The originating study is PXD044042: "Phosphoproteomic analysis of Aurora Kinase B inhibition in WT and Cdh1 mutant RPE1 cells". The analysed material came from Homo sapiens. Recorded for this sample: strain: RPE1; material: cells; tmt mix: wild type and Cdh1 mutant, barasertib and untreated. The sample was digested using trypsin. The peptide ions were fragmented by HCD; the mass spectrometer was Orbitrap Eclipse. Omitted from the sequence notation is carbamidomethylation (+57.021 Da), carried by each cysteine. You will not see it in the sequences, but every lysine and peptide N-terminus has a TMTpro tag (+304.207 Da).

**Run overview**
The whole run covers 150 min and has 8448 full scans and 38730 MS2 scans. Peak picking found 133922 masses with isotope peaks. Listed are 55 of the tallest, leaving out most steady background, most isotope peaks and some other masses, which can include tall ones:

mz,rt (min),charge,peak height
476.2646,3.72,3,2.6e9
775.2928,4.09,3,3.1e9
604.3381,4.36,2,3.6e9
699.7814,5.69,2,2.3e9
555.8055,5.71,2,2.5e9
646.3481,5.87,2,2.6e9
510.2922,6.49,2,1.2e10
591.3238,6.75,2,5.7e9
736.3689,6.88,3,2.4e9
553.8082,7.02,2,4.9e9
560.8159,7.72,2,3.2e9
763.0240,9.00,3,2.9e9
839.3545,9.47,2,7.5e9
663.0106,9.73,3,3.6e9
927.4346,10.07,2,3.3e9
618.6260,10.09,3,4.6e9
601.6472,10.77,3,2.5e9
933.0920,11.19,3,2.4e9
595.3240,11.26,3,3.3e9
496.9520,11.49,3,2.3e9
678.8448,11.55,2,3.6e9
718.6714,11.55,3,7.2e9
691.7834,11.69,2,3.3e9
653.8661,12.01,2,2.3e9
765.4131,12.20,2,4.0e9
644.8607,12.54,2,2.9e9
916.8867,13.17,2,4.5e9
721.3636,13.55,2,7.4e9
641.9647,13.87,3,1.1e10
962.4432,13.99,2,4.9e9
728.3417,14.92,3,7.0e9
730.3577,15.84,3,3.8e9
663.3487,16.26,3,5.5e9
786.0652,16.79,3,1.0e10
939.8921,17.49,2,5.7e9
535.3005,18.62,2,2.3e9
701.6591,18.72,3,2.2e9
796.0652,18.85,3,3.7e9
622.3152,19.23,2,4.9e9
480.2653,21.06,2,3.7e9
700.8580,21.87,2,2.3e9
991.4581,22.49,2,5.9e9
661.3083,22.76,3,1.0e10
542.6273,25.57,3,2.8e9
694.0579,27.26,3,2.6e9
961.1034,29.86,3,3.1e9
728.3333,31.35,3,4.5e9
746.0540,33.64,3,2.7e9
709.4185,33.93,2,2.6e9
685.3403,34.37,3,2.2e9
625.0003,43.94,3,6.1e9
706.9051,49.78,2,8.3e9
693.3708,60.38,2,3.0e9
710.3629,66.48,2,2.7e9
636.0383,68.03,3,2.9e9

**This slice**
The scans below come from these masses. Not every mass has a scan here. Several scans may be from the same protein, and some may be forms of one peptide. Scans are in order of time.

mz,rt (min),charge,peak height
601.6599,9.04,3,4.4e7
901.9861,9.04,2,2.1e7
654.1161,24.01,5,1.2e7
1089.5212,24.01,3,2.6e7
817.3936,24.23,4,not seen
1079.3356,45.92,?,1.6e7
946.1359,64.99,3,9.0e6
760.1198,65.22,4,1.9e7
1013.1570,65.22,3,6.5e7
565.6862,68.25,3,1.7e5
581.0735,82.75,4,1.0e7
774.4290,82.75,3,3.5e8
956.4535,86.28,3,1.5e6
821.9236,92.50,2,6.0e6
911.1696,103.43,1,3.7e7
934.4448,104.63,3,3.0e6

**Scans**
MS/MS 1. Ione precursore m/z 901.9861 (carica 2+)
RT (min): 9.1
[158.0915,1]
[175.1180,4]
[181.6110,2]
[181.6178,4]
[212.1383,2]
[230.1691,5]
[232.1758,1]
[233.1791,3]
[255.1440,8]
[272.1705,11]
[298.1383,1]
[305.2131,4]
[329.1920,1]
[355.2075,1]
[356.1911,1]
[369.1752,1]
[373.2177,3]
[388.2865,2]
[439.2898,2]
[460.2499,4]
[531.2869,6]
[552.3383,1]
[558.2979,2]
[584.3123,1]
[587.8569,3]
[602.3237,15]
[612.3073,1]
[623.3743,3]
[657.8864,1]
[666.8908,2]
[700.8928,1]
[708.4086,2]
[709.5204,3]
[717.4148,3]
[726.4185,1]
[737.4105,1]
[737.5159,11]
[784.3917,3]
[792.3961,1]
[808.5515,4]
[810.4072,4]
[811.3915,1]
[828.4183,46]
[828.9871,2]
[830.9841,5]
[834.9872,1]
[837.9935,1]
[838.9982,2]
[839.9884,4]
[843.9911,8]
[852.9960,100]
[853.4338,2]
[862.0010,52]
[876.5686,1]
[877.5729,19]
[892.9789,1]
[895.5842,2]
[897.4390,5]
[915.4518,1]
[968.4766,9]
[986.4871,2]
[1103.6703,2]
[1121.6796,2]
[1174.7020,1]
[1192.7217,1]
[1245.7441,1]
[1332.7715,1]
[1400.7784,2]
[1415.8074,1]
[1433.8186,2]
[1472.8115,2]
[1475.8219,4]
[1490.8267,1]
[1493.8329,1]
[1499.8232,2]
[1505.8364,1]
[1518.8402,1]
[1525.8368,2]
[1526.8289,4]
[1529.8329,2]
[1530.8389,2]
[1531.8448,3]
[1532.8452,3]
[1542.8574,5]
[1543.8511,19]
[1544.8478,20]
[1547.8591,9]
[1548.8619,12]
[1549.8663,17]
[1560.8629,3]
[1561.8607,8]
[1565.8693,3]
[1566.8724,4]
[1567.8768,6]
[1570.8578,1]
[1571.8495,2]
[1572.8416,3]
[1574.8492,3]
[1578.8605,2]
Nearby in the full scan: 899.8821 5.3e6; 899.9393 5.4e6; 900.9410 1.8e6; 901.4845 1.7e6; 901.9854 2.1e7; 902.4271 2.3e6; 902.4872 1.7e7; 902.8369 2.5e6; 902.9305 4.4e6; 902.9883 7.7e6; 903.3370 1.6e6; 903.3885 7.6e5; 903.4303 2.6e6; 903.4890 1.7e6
Plausible peptides: {"KAS(+79.97)PEAASTPR": "confident, 99%"}
From: Protein PML (PML, P29590)
Marked peaks:
  175.1180 y1
  272.1705 y2
  373.2177 y3
  460.2499 y4
  531.2869 y5
  602.3237 y6
  828.4183 y8
  737.5159 b1
  808.5515 b2
  158.0915 y1-NH3
  255.1440 y2-NH3
  355.2075 y3-H2O
  356.1911 y3-NH3
  584.3123 y6-H2O
  810.4072 y8-H2O
  811.3915 y8-NH3
  897.4390 y9-H3PO4
  968.4766 y10-H3PO4
  877.5729 b3-H3PO4
  1103.6703 b5-H3PO4
  552.3383 b5-H3PO4++
  1174.7020 b6-H3PO4
  587.8569 b6-H3PO4++
  1245.7441 b7-H3PO4
  623.3743 b7-H3PO4++
  1332.7715 b8-H3PO4
  666.8908 b8-H3PO4++
  1433.8186 b9-H3PO4
  717.4148 b9-H3PO4++
  709.5204 a1
  852.9960 precursor-H3PO4++
  892.9789 precursor-H2O++
  298.1383 internal-PEA
  369.1752 internal-PEAA
  305.2131 whole tag

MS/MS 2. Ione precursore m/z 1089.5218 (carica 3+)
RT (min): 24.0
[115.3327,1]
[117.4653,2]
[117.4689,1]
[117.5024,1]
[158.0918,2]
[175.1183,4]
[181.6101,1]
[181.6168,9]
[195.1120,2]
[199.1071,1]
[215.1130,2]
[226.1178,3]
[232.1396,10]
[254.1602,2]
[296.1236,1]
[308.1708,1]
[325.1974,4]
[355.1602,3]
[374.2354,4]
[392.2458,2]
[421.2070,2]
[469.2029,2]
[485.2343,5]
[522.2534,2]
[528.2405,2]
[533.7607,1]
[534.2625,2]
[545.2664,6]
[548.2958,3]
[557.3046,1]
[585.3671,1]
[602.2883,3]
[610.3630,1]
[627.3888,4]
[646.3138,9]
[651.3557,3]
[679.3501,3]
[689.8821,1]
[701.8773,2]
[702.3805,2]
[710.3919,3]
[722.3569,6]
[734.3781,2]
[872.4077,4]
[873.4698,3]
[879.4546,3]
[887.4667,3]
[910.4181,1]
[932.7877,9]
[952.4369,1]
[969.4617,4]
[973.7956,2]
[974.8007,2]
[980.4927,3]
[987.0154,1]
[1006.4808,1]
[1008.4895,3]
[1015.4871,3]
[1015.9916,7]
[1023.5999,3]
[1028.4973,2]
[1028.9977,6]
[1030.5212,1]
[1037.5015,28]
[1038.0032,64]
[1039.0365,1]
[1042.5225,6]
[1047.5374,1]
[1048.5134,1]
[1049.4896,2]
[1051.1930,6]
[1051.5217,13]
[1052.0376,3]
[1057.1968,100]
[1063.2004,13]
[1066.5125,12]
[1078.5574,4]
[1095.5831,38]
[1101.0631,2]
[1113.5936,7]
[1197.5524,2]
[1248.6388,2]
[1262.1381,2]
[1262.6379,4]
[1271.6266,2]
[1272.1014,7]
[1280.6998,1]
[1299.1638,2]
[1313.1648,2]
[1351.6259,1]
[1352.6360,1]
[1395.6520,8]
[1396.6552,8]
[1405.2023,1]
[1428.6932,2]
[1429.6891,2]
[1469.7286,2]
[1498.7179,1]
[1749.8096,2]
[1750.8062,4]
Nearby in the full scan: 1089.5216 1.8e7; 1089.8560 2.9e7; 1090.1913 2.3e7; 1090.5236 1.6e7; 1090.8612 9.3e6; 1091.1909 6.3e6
Plausible peptides: {"S(+79.97)PRPQQDPARPQEPTMPPPETPSEGR": "confident, 99%"}
From: Protein PML (PML, P29590)
Marked peaks:
  175.1183 y1
  232.1396 y2
  545.2664 y5
  646.3138 y6
  872.4077 y8
  969.4617 y9
  485.2343 y9++
  1066.5125 y10
  533.7607 y10++
  1197.5524 y11
  1395.6520 y13
  1749.8096 y16
  1037.5015 y19++
  158.0918 y1-NH3
  215.1130 y2-NH3
  528.2405 y5-NH3
  952.4369 y9-NH3
  1049.4896 y10-NH3
  1028.4973 y19-H2O++
  1028.9977 y19-NH3++
  627.3888 b3-H3PO4
  1095.5831 b7-H3PO4
  548.2958 b7-H3PO4++
  710.3919 b10-H3PO4++
  887.4667 b13-H3PO4++
  1052.0376 b16-H3PO4++
  1262.1381 b20-H3PO4++
  1352.6360 b21-H2O++
  325.1974 internal-PAR
  355.1602 internal-PQE
  421.2070 internal-PPPE
  469.2029 internal-PQQD
  522.2534 internal-PPPET
  679.3501 internal-PARPQE
  722.3569 internal-PRPQQD
  534.2625 y10++ iso1
  1038.0032 y19++ iso1
  1262.6379 b20-H3PO4++ iso1
  1396.6552 y13 iso1

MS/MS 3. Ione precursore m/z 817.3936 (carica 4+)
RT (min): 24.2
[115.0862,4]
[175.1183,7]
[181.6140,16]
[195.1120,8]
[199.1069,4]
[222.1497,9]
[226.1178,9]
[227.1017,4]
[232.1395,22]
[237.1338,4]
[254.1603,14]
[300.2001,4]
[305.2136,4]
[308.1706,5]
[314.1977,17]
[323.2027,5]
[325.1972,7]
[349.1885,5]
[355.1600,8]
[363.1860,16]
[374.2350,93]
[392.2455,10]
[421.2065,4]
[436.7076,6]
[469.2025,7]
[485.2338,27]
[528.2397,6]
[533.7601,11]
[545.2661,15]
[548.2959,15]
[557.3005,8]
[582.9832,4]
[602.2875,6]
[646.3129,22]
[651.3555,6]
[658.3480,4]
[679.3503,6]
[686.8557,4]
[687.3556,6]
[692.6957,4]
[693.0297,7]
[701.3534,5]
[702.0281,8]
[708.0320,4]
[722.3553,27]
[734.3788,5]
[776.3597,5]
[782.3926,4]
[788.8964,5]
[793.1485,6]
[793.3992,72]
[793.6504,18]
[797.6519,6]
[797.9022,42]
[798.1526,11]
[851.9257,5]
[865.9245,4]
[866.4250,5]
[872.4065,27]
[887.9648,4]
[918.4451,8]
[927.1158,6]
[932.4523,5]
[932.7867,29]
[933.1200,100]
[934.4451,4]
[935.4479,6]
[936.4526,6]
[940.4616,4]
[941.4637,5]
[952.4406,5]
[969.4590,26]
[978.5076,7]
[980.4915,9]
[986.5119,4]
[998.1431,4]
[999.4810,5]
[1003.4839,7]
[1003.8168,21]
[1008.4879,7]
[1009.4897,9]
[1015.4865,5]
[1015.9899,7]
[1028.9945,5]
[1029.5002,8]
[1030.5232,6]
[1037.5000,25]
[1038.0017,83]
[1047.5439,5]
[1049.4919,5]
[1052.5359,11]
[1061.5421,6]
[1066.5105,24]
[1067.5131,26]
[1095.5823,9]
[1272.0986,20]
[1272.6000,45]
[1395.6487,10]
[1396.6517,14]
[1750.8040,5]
Same neutral mass as scan 2, at another charge and at about the same time. Recurring here: that scan's y6, y8, y9, y9++, y10, y10++, y13 and y19++.
Plausible peptides: {"S(+79.97)PRPQQDPARPQEPTMPPPETPSEGR": "confident, 99%"}
From: Protein PML (PML, P29590)
Marked peaks:
  175.1183 y1
  232.1395 y2
  545.2661 y5
  646.3129 y6
  872.4065 y8
  436.7076 y8++
  969.4590 y9
  485.2338 y9++
  1066.5105 y10
  533.7601 y10++
  1395.6487 y13
  1037.5000 y19++
  932.4523 y25+++
  363.1860 b3++
  936.4526 b13++
  528.2397 y5-NH3
  952.4406 y9-NH3
  1049.4919 y10-NH3
  1028.9945 y19-NH3++
  314.1977 b3-H3PO4++
  1095.5823 b7-H3PO4
  548.2959 b7-H3PO4++
  1272.6000 b8-H2O
  986.5119 b15-H3PO4++
  325.1972 internal-PAR
  355.1600 internal-PQE
  421.2065 internal-PPPE
  469.2025 internal-PQQD
  679.3503 internal-PARPQE
  722.3553 internal-PRPQQD
  305.2136 whole tag
  1029.5002 y19-NH3++ iso1
  1067.5131 y10 iso1
  1396.6517 y13 iso1

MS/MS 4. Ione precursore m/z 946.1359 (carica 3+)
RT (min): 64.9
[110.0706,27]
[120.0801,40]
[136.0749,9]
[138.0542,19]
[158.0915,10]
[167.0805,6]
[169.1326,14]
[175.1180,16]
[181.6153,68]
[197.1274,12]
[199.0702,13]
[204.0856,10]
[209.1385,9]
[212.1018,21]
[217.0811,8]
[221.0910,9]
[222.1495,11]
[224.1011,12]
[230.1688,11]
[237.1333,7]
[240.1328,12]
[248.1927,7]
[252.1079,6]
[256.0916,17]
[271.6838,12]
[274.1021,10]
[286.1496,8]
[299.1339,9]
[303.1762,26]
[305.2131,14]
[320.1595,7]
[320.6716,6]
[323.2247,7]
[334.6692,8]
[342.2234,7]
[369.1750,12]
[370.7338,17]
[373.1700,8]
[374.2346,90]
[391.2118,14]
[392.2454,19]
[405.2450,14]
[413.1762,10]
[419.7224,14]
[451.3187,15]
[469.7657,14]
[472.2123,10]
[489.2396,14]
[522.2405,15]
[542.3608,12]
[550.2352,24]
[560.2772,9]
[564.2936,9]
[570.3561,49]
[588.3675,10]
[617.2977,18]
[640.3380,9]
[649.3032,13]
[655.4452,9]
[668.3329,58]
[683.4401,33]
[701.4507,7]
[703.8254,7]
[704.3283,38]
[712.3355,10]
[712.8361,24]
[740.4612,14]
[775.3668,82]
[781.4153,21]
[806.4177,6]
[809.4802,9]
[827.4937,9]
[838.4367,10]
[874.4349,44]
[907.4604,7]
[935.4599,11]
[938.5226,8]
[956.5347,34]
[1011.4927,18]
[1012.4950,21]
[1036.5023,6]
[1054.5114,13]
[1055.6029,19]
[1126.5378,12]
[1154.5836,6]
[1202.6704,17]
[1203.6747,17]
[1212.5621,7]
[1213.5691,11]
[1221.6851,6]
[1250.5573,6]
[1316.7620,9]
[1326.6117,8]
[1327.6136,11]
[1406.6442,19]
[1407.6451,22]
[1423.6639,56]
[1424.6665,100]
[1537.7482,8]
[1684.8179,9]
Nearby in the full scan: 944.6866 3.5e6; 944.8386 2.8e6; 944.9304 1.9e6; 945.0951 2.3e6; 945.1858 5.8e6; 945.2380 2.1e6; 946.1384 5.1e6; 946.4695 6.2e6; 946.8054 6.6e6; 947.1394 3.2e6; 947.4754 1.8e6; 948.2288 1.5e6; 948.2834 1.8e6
Plausible peptides: {"S(+79.97)PVIGSEVFLPNSNHVASGAGEAGR": "confident, 99%"}
From: a variant or close relative of Protein PML (PML, P29590)
Marked peaks:
  175.1180 y1
  303.1762 y3
  489.2396 y5
  560.2772 y6
  617.2977 y7
  704.3283 y8
  775.3668 y9
  874.4349 y10
  1011.4927 y11
  1212.5621 y13
  1326.6117 y14
  1423.6639 y15
  712.3355 y15++
  472.2123 b1
  668.3329 b3
  781.4153 b4
  838.4367 b5
  1054.5114 b7
  158.0915 y1-NH3
  286.1496 y3-NH3
  1406.6442 y15-NH3
  703.8254 y15-NH3++
  570.3561 b3-H3PO4
  683.4401 b4-H3PO4
  740.4612 b5-H3PO4
  827.4937 b6-H3PO4
  907.4604 b6-H2O
  956.5347 b7-H3PO4
  1036.5023 b7-H2O
  1055.6029 b8-H3PO4
  1202.6704 b9-H3PO4
  640.3380 a3
  169.1326 internal-PV-CO
  197.1274 internal-PV
  199.0702 internal-SE-H2O
  209.1385 internal-HV-CO
  212.1018 internal-PN
  217.0811 internal-SE
  237.1333 internal-HV
  252.1079 internal-NH
  256.0916 internal-GSE-H2O
  274.1021 internal-GSE
  299.1339 internal-PNS
  373.1700 internal-GSEV
  413.1762 internal-PNSN
  550.2352 internal-PNSNH
  649.3032 internal-PNSNHV
  110.0706 H immonium
  120.0801 F immonium
  305.2131 whole tag
  1012.4950 y11 iso1
  1203.6747 b9-H3PO4 iso1
  1327.6136 y14 iso1
  1407.6451 y15-NH3 iso1

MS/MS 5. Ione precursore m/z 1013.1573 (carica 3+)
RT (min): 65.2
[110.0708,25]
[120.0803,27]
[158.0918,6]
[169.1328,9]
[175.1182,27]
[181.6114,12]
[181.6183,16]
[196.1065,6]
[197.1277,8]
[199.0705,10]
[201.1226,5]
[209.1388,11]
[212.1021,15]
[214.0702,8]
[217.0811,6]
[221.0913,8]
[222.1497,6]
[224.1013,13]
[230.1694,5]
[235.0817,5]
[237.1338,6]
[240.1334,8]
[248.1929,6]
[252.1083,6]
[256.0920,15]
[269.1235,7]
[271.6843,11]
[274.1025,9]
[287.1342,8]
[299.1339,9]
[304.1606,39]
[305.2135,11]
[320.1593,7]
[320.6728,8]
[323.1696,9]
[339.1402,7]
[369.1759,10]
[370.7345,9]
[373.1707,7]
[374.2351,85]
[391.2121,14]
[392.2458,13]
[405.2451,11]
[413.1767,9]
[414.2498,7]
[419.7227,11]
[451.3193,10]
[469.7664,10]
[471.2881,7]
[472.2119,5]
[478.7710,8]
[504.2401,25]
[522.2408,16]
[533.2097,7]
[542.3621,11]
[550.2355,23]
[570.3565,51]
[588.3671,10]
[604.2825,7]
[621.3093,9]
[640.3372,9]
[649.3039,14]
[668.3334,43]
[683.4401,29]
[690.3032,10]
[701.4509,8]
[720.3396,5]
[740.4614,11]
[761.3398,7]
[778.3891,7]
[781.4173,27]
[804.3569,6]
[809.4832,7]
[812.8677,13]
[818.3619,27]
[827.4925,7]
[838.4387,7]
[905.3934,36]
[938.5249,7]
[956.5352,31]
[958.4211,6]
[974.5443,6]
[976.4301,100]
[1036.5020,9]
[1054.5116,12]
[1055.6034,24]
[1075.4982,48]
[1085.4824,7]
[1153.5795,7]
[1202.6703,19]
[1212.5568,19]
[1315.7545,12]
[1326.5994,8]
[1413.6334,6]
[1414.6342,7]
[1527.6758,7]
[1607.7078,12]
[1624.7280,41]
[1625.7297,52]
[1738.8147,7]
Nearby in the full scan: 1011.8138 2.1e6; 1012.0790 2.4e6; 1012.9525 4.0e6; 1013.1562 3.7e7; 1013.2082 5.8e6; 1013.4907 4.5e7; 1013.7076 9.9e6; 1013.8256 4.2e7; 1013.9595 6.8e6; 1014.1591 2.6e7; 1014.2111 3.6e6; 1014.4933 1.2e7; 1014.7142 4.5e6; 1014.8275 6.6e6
Plausible peptides: {"S(+79.97)PVIGSEVFLPNSNHVASGAGEAEER": "confident, 99%"}
From: Protein PML (PML, P29590)
Marked peaks:
  175.1182 y1
  304.1606 y2
  504.2401 y4
  690.3032 y6
  761.3398 y7
  818.3619 y8
  905.3934 y9
  976.4301 y10
  1075.4982 y11
  1212.5568 y12
  1326.5994 y13
  1413.6334 y14
  1527.6758 y15
  1624.7280 y16
  812.8677 y16++
  472.2119 b1
  668.3334 b3
  781.4173 b4
  838.4387 b5
  1054.5116 b7
  1153.5795 b8
  158.0918 y1-NH3
  287.1342 y2-NH3
  958.4211 y10-H2O
  1607.7078 y16-NH3
  804.3569 y16-NH3++
  471.2881 b2-H3PO4
  570.3565 b3-H3PO4
  683.4401 b4-H3PO4
  740.4614 b5-H3PO4
  827.4925 b6-H3PO4
  956.5352 b7-H3PO4
  1036.5020 b7-H2O
  1055.6034 b8-H3PO4
  1202.6703 b9-H3PO4
  1315.7545 b10-H3PO4
  640.3372 a3
  169.1328 internal-PV-CO
  197.1277 internal-PV
  199.0705 internal-SE-H2O
  209.1388 internal-HV-CO
  212.1021 internal-PN
  217.0811 internal-SE
  237.1338 internal-HV
  252.1083 internal-NH
  256.0920 internal-GSE-H2O
  274.1025 internal-GSE
  299.1339 internal-PNS
  339.1402 internal-SNH
  373.1707 internal-GSEV
  413.1767 internal-PNSN
  550.2355 internal-PNSNH
  649.3039 internal-PNSNHV
  110.0708 H immonium
  120.0803 F immonium
  305.2135 whole tag
  1414.6342 y14 iso1
  1625.7297 y16 iso1

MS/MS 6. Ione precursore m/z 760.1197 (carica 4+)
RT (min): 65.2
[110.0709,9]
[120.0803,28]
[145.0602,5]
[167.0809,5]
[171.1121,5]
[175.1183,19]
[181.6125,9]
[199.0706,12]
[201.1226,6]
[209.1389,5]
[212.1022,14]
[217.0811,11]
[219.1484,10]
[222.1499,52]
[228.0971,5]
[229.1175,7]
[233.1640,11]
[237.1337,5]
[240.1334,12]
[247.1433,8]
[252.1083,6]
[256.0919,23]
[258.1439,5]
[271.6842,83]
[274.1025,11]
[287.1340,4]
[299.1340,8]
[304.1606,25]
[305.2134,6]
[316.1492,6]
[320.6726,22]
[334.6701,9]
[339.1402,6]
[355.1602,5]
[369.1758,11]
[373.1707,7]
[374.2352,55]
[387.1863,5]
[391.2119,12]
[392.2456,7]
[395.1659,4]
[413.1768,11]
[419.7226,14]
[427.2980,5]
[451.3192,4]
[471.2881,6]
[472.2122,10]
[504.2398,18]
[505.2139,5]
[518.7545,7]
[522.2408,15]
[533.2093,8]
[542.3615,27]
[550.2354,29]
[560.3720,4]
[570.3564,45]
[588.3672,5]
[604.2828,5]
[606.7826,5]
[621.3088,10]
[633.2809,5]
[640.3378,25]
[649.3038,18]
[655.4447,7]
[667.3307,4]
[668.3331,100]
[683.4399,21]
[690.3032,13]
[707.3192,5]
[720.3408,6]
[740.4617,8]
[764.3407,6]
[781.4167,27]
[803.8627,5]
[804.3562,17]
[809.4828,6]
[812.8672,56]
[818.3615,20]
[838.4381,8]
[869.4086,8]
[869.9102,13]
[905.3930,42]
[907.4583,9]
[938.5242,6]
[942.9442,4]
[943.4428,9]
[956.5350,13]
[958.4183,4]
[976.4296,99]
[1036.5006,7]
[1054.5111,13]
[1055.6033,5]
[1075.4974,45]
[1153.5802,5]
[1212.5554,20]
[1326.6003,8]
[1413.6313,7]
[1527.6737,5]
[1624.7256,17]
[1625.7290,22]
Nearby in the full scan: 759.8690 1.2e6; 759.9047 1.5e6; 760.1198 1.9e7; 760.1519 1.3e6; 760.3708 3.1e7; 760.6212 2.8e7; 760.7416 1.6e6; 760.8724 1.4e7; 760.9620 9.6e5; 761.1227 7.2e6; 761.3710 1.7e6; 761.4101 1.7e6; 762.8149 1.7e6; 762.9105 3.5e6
The same neutral mass as scan 5, at another charge and at about the same time. Shared peaks include scan 5's y10, y11, y12, y13, y14, y15, y16 and y16++.
Plausible peptides: {"S(+79.97)PVIGSEVFLPNSNHVASGAGEAEER": "confident, 99%"}
From: Protein PML (PML, P29590)
Marked peaks:
  175.1183 y1
  304.1606 y2
  504.2398 y4
  633.2809 y5
  690.3032 y6
  818.3615 y8
  905.3930 y9
  976.4296 y10
  1075.4974 y11
  1212.5554 y12
  606.7826 y12++
  1326.6003 y13
  1413.6313 y14
  707.3192 y14++
  1527.6737 y15
  764.3407 y15++
  1624.7256 y16
  812.8672 y16++
  869.4086 y17++
  942.9442 y18++
  472.2122 b1
  668.3331 b3
  781.4167 b4
  838.4381 b5
  1054.5111 b7
  1153.5802 b8
  287.1340 y2-NH3
  958.4183 y10-H2O
  803.8627 y16-H2O++
  804.3562 y16-NH3++
  471.2881 b2-H3PO4
  570.3564 b3-H3PO4
  683.4399 b4-H3PO4
  740.4617 b5-H3PO4
  907.4583 b6-H2O
  956.5350 b7-H3PO4
  1036.5006 b7-H2O
  1055.6033 b8-H3PO4
  640.3378 a3
  145.0602 internal-GS
  171.1121 internal-IG
  199.0706 internal-SE-H2O
  201.1226 internal-EV-CO
  209.1389 internal-HV-CO
  212.1022 internal-PN
  217.0811 internal-SE
  219.1484 internal-VF-CO
  229.1175 internal-EV
  237.1337 internal-HV
  240.1334 internal-IGS-H2O
  247.1433 internal-VF
  252.1083 internal-NH
  256.0919 internal-GSE-H2O
  258.1439 internal-IGS
  274.1025 internal-GSE
  299.1340 internal-PNS
  316.1492 internal-SEV
  339.1402 internal-SNH
  373.1707 internal-GSEV
  387.1863 internal-IGSE
  413.1768 internal-PNSN
  550.2354 internal-PNSNH
  649.3038 internal-PNSNHV
  110.0709 H immonium
  120.0803 F immonium
  305.2134 whole tag
  869.9102 y17++ iso1
  943.4428 y18++ iso1
  1625.7290 y16 iso1

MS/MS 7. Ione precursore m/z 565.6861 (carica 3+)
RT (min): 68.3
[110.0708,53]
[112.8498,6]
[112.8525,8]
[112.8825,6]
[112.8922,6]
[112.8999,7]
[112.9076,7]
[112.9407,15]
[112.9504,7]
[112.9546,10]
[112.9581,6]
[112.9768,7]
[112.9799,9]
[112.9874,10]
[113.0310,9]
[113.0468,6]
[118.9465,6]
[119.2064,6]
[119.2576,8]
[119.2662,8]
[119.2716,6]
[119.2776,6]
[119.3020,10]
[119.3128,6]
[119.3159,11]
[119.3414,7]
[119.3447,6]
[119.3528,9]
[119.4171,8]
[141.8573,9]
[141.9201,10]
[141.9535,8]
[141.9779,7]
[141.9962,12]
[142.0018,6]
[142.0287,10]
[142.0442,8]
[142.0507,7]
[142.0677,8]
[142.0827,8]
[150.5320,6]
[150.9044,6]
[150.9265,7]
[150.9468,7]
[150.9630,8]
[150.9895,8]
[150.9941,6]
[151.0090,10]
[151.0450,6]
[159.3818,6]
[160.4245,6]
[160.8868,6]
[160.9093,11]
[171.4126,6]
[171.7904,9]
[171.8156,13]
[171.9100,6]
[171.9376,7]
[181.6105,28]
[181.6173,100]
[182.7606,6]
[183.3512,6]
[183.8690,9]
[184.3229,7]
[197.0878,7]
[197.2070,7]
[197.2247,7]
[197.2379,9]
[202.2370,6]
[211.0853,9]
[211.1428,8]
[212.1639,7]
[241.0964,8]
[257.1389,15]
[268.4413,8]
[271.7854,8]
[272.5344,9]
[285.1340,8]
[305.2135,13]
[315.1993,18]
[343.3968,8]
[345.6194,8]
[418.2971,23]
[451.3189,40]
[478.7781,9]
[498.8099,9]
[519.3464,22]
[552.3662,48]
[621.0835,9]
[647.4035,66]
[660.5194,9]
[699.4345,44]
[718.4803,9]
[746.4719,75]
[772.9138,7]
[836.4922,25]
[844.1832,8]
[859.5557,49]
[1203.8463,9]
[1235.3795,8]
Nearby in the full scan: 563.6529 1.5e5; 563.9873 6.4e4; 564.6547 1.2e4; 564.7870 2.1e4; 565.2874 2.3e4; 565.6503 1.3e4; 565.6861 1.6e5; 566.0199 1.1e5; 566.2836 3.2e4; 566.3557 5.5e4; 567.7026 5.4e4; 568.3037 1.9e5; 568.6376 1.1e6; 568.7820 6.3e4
Plausible peptides: {"ITQVLHFTK": "confident, 99%"}
From: Complement C4-A (C4A, P0C0L4) (or a close relative)
Marked peaks:
  451.3189 y1
  552.3662 y2
  699.4345 y3
  836.4922 y4
  418.2971 b1
  519.3464 b2
  647.4035 b3
  746.4719 b4
  859.5557 b5
  498.8099 b6++
  718.4803 a4
  110.0708 H immonium
  305.2135 whole tag

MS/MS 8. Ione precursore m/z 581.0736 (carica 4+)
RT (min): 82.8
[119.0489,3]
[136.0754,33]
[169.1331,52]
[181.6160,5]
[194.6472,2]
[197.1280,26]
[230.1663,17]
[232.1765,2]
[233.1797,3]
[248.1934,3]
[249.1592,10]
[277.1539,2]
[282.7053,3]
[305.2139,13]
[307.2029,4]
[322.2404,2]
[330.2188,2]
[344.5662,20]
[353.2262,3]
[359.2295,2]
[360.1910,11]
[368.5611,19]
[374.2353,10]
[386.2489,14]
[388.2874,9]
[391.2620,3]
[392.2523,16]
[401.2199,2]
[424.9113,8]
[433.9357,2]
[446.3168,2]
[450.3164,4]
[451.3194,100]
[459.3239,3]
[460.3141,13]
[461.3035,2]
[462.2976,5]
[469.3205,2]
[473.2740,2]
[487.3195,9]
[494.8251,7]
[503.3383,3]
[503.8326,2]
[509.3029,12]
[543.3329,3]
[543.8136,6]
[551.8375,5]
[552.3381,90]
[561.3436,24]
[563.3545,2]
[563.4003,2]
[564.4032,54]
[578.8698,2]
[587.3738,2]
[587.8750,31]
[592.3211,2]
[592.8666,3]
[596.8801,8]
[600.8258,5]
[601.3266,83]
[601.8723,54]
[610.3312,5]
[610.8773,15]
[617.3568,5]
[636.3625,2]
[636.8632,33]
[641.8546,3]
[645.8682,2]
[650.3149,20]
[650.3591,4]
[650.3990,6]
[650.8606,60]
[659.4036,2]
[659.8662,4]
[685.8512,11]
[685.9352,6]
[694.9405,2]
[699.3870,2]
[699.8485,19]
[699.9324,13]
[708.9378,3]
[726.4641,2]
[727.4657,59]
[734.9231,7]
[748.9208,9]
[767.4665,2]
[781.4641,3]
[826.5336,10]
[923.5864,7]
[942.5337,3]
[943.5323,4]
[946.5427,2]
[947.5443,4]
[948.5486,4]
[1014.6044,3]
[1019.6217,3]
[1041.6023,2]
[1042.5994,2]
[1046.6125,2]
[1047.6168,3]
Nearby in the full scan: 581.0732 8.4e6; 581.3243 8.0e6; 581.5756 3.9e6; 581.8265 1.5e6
Plausible peptides: {"S(+79.97)IKS(+79.97)DVPVYLK": "confident, 99%"}
From: Centrosomal protein of 170 kDa (CEP170, Q5SW79)
Marked peaks:
  451.3194 y1
  564.4032 y2
  282.7053 y2++
  727.4657 y3
  826.5336 y4
  923.5864 y5
  462.2976 y5++
  617.3568 y10+++
  509.3029 b3++
  650.3149 b5++
  699.8485 b6++
  487.3195 b2-H3PO4
  460.3141 b3-H3PO4++
  543.8136 b4-H3PO4++
  601.3266 b5-H3PO4++
  650.8606 b6-H3PO4++
  699.3870 b7-H3PO4++
  748.9208 b8-H3PO4++
  169.1331 internal-VP-CO
  197.1280 internal-VP
  249.1592 internal-YL-CO
  277.1539 internal-YL
  360.1910 internal-PVY
  473.2740 internal-PVYL
  136.0754 Y immonium
  305.2139 whole tag

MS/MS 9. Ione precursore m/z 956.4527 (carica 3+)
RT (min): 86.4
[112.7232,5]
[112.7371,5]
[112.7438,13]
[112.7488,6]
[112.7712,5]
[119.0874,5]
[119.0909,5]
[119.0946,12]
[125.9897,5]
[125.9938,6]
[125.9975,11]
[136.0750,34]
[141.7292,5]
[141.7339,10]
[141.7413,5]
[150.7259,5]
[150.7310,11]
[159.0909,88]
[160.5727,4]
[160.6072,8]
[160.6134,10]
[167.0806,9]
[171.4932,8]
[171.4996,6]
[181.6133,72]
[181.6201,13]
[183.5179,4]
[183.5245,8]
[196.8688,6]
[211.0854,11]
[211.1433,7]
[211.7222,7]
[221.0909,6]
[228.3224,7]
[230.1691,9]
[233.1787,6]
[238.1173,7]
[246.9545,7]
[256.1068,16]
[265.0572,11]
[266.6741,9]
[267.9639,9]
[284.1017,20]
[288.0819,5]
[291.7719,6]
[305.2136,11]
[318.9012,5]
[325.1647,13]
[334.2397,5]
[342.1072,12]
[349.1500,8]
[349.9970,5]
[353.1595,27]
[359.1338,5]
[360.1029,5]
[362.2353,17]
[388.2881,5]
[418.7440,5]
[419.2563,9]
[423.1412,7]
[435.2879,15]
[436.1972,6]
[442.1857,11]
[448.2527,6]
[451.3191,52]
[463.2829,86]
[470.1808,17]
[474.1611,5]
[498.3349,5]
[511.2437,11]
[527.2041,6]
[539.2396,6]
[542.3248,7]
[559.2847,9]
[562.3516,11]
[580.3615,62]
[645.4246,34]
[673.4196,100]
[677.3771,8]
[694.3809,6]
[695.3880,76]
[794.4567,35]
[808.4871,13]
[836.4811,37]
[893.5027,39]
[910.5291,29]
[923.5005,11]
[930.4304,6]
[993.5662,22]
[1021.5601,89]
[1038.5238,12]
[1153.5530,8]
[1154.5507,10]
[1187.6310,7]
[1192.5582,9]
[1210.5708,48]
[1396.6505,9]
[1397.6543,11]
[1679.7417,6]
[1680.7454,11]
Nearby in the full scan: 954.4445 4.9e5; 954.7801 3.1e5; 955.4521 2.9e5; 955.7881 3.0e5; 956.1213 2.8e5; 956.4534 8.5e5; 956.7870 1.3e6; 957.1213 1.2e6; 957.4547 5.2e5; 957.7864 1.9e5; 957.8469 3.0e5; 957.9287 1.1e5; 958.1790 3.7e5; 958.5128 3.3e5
Plausible peptides: {"GTPLYGQPS(+79.97)WWGDDEVDEK": "confident, 99%"}
From: Centrosomal protein of 170 kDa (CEP170, Q5SW79)
Marked peaks:
  451.3191 y1
  580.3615 y2
  695.3880 y3
  794.4567 y4
  923.5005 y5
  1038.5238 y6
  1153.5530 y7
  1210.5708 y8
  1396.6505 y9
  362.2353 b1
  463.2829 b2
  673.4196 b4
  836.4811 b5
  893.5027 b6
  1021.5601 b7
  562.3516 y2-H2O
  677.3771 y3-H2O
  1192.5582 y8-H2O
  542.3248 b3-H2O
  1187.6310 b9-H3PO4
  334.2397 a1
  435.2879 a2
  645.4246 a4
  808.4871 a5
  993.5662 a7
  211.1433 internal-PL
  221.0909 internal-YG
  265.0572 internal-PS(+79.97)
  288.0819 internal-GDD
  349.1500 internal-YGQ
  359.1338 internal-WGD
  360.1029 internal-DDE
  474.1611 internal-WGDD
  559.2847 internal-PLYGQ
  136.0750 Y immonium
  159.0909 W immonium
  305.2136 whole tag
  1154.5507 y7 iso1
  1397.6543 y9 iso1

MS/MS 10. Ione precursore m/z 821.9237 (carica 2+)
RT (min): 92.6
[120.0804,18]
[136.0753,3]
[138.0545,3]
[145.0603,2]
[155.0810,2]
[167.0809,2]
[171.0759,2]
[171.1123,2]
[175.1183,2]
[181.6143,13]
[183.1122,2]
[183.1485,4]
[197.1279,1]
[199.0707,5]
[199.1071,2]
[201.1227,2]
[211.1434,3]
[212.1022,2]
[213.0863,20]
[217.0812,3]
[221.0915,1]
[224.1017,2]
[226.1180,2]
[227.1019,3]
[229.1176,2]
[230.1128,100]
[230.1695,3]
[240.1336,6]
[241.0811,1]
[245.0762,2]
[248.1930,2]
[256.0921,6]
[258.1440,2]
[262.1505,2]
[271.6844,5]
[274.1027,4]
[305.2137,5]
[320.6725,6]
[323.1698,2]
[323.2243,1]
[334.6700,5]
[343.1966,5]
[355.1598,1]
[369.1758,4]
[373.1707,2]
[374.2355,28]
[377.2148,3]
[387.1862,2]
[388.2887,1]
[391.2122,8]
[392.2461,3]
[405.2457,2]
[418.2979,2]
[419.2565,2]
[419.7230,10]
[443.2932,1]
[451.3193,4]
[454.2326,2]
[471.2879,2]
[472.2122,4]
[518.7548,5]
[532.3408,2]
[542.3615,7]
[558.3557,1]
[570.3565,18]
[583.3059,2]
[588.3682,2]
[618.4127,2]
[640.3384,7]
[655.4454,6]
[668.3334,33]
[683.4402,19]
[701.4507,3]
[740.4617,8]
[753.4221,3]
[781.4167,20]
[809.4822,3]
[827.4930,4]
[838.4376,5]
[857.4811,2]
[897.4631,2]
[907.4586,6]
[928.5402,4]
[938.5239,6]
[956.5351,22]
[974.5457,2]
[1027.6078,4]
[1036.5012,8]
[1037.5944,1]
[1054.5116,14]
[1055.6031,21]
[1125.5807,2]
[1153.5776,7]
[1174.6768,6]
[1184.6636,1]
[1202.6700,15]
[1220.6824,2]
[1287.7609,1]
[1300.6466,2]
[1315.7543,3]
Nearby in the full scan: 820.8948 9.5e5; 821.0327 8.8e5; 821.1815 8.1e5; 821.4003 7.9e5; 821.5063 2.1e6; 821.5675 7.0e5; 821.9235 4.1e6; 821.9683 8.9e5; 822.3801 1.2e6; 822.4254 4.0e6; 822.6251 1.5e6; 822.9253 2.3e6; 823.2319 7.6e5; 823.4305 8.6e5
Compared with scan 4, the neutral mass is about 1193.55 Da lighter. Shared peaks include scan 4's b1, b3, b4, b5 and b7. Moved by the same mass: that scan's y15 to 230.1128 (y2 here).
Plausible peptides: {"S(+79.97)PVIGSEVFLPN": "confident, 99%"}
From: Protein PML (PML, P29590)
Marked peaks:
  230.1128 y2
  343.1966 y3
  472.2122 b1
  668.3334 b3
  781.4167 b4
  838.4376 b5
  1054.5116 b7
  1153.5776 b8
  1300.6466 b9
  212.1022 y2-H2O
  213.0863 y2-NH3
  471.2879 b2-H3PO4
  570.3565 b3-H3PO4
  683.4402 b4-H3PO4
  740.4617 b5-H3PO4
  827.4930 b6-H3PO4
  907.4586 b6-H2O
  956.5351 b7-H3PO4
  1036.5012 b7-H2O
  1055.6031 b8-H3PO4
  1202.6700 b9-H3PO4
  1315.7543 b10-H3PO4
  640.3384 a3
  753.4221 a4
  1125.5807 a8
  145.0603 internal-GS
  171.1123 internal-IG
  183.1485 internal-LP-CO
  197.1279 internal-PV
  199.0707 internal-SE-H2O
  201.1227 internal-EV-CO
  211.1434 internal-LP
  217.0812 internal-SE
  229.1176 internal-EV
  240.1336 internal-IGS-H2O
  256.0921 internal-GSE-H2O
  258.1440 internal-IGS
  274.1027 internal-GSE
  373.1707 internal-GSEV
  387.1862 internal-IGSE
  583.3059 internal-PVIGSE
  120.0804 F immonium
  305.2137 whole tag

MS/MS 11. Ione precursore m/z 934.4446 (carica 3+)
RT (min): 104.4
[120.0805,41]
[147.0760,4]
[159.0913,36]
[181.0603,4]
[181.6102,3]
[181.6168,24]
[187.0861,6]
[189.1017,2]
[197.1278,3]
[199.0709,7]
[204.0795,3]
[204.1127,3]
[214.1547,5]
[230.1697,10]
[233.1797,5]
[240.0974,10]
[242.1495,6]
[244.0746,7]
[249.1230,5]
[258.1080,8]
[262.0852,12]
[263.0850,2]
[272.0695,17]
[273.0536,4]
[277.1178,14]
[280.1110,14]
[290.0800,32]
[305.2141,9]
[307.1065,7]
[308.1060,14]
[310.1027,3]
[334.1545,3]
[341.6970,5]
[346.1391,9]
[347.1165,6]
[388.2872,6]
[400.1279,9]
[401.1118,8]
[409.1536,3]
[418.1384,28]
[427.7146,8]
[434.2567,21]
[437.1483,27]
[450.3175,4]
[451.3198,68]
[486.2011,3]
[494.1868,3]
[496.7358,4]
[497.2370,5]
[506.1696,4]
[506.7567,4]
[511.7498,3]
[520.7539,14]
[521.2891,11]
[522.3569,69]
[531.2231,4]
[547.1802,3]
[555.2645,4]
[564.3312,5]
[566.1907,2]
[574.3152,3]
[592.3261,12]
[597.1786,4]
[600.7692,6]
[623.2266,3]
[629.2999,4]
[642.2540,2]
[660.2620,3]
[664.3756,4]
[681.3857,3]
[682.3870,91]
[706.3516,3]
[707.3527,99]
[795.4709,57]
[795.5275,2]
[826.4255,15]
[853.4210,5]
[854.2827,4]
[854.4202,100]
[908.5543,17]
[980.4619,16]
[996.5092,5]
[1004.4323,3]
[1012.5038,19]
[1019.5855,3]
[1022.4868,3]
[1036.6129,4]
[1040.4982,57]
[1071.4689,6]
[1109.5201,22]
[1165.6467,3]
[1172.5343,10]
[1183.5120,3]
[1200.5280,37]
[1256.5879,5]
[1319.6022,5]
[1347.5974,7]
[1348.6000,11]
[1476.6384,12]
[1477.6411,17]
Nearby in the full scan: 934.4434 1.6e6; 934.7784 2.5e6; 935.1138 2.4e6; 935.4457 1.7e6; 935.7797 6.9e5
Plausible peptides: {"ESADFWCFECEQLLCAK": "confident, 99%"}
From: Protein PML (PML, P29590)
Marked peaks:
  451.3198 y1
  522.3569 y2
  682.3870 y3
  341.6970 y3++
  795.4709 y4
  908.5543 y5
  1036.6129 y6
  1165.6467 y7
  434.2567 b1
  521.2891 b2
  592.3261 b3
  707.3527 b4
  854.4202 b5
  1040.4982 b6
  1200.5280 b7
  1347.5974 b8
  1476.6384 b9
  664.3756 y3-H2O
  1019.5855 y6-NH3
  574.3152 b3-H2O
  1022.4868 b6-H2O
  564.3312 a3
  826.4255 a5
  1012.5038 a6
  1172.5343 a7
  1319.6022 a8
  214.1547 internal-QL-CO
  240.0974 internal-EQ-H2O
  242.1495 internal-QL
  249.1230 internal-FE-CO
  258.1080 internal-EQ
  262.0852 internal-EC-CO
  272.0695 internal-EC-H2O
  277.1178 internal-FE
  280.1110 internal-CF-CO
  290.0800 internal-EC
  308.1060 internal-CF
  334.1545 internal-FW
  347.1165 internal-WC
  400.1279 internal-CEQ-H2O
  418.1384 internal-CEQ
  437.1483 internal-CFE
  494.1868 internal-FWC
  531.2231 internal-CEQL
  547.1802 internal-ECEQ
  566.1907 internal-FECE
  597.1786 internal-CFEC
  623.2266 internal-WCFE
  120.0805 F immonium
  159.0913 W immonium
  305.2141 whole tag
  1348.6000 b8 iso1
  1477.6411 b9 iso1

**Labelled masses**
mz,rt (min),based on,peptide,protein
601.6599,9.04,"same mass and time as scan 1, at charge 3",KAS(+79.97)PEAASTPR,PML
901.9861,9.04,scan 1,KAS(+79.97)PEAASTPR,PML
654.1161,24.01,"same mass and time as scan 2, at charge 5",S(+79.97)PRPQQDPARPQEPTMPPPETPSEGR,PML
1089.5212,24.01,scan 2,S(+79.97)PRPQQDPARPQEPTMPPPETPSEGR,PML
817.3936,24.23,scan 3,S(+79.97)PRPQQDPARPQEPTMPPPETPSEGR,PML
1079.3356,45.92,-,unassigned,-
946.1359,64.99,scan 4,S(+79.97)PVIGSEVFLPNSNHVASGAGEAGR,a variant or close relative of PML
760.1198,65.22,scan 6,S(+79.97)PVIGSEVFLPNSNHVASGAGEAEER,PML
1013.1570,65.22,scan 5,S(+79.97)PVIGSEVFLPNSNHVASGAGEAEER,PML
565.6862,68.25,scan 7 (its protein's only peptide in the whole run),ITQVLHFTK,C4A (or a close relative) (rests on one peptide)
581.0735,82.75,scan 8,S(+79.97)IKS(+79.97)DVPVYLK,CEP170
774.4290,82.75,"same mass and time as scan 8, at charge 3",S(+79.97)IKS(+79.97)DVPVYLK,CEP170
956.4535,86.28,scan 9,GTPLYGQPS(+79.97)WWGDDEVDEK,CEP170
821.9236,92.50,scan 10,S(+79.97)PVIGSEVFLPN,PML
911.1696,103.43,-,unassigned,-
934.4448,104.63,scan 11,ESADFWCFECEQLLCAK,PML

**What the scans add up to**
- Scans 1, 2, 3, 4, 5, 6, 10 and 11: 6 peptides of Protein PML (PML, P29590) or of its close relatives.
- Scans 8 and 9: 2 peptides of Centrosomal protein of 170 kDa (CEP170, Q5SW79). These scans cover residues 173-191 and 356-366 of its 1584 residues.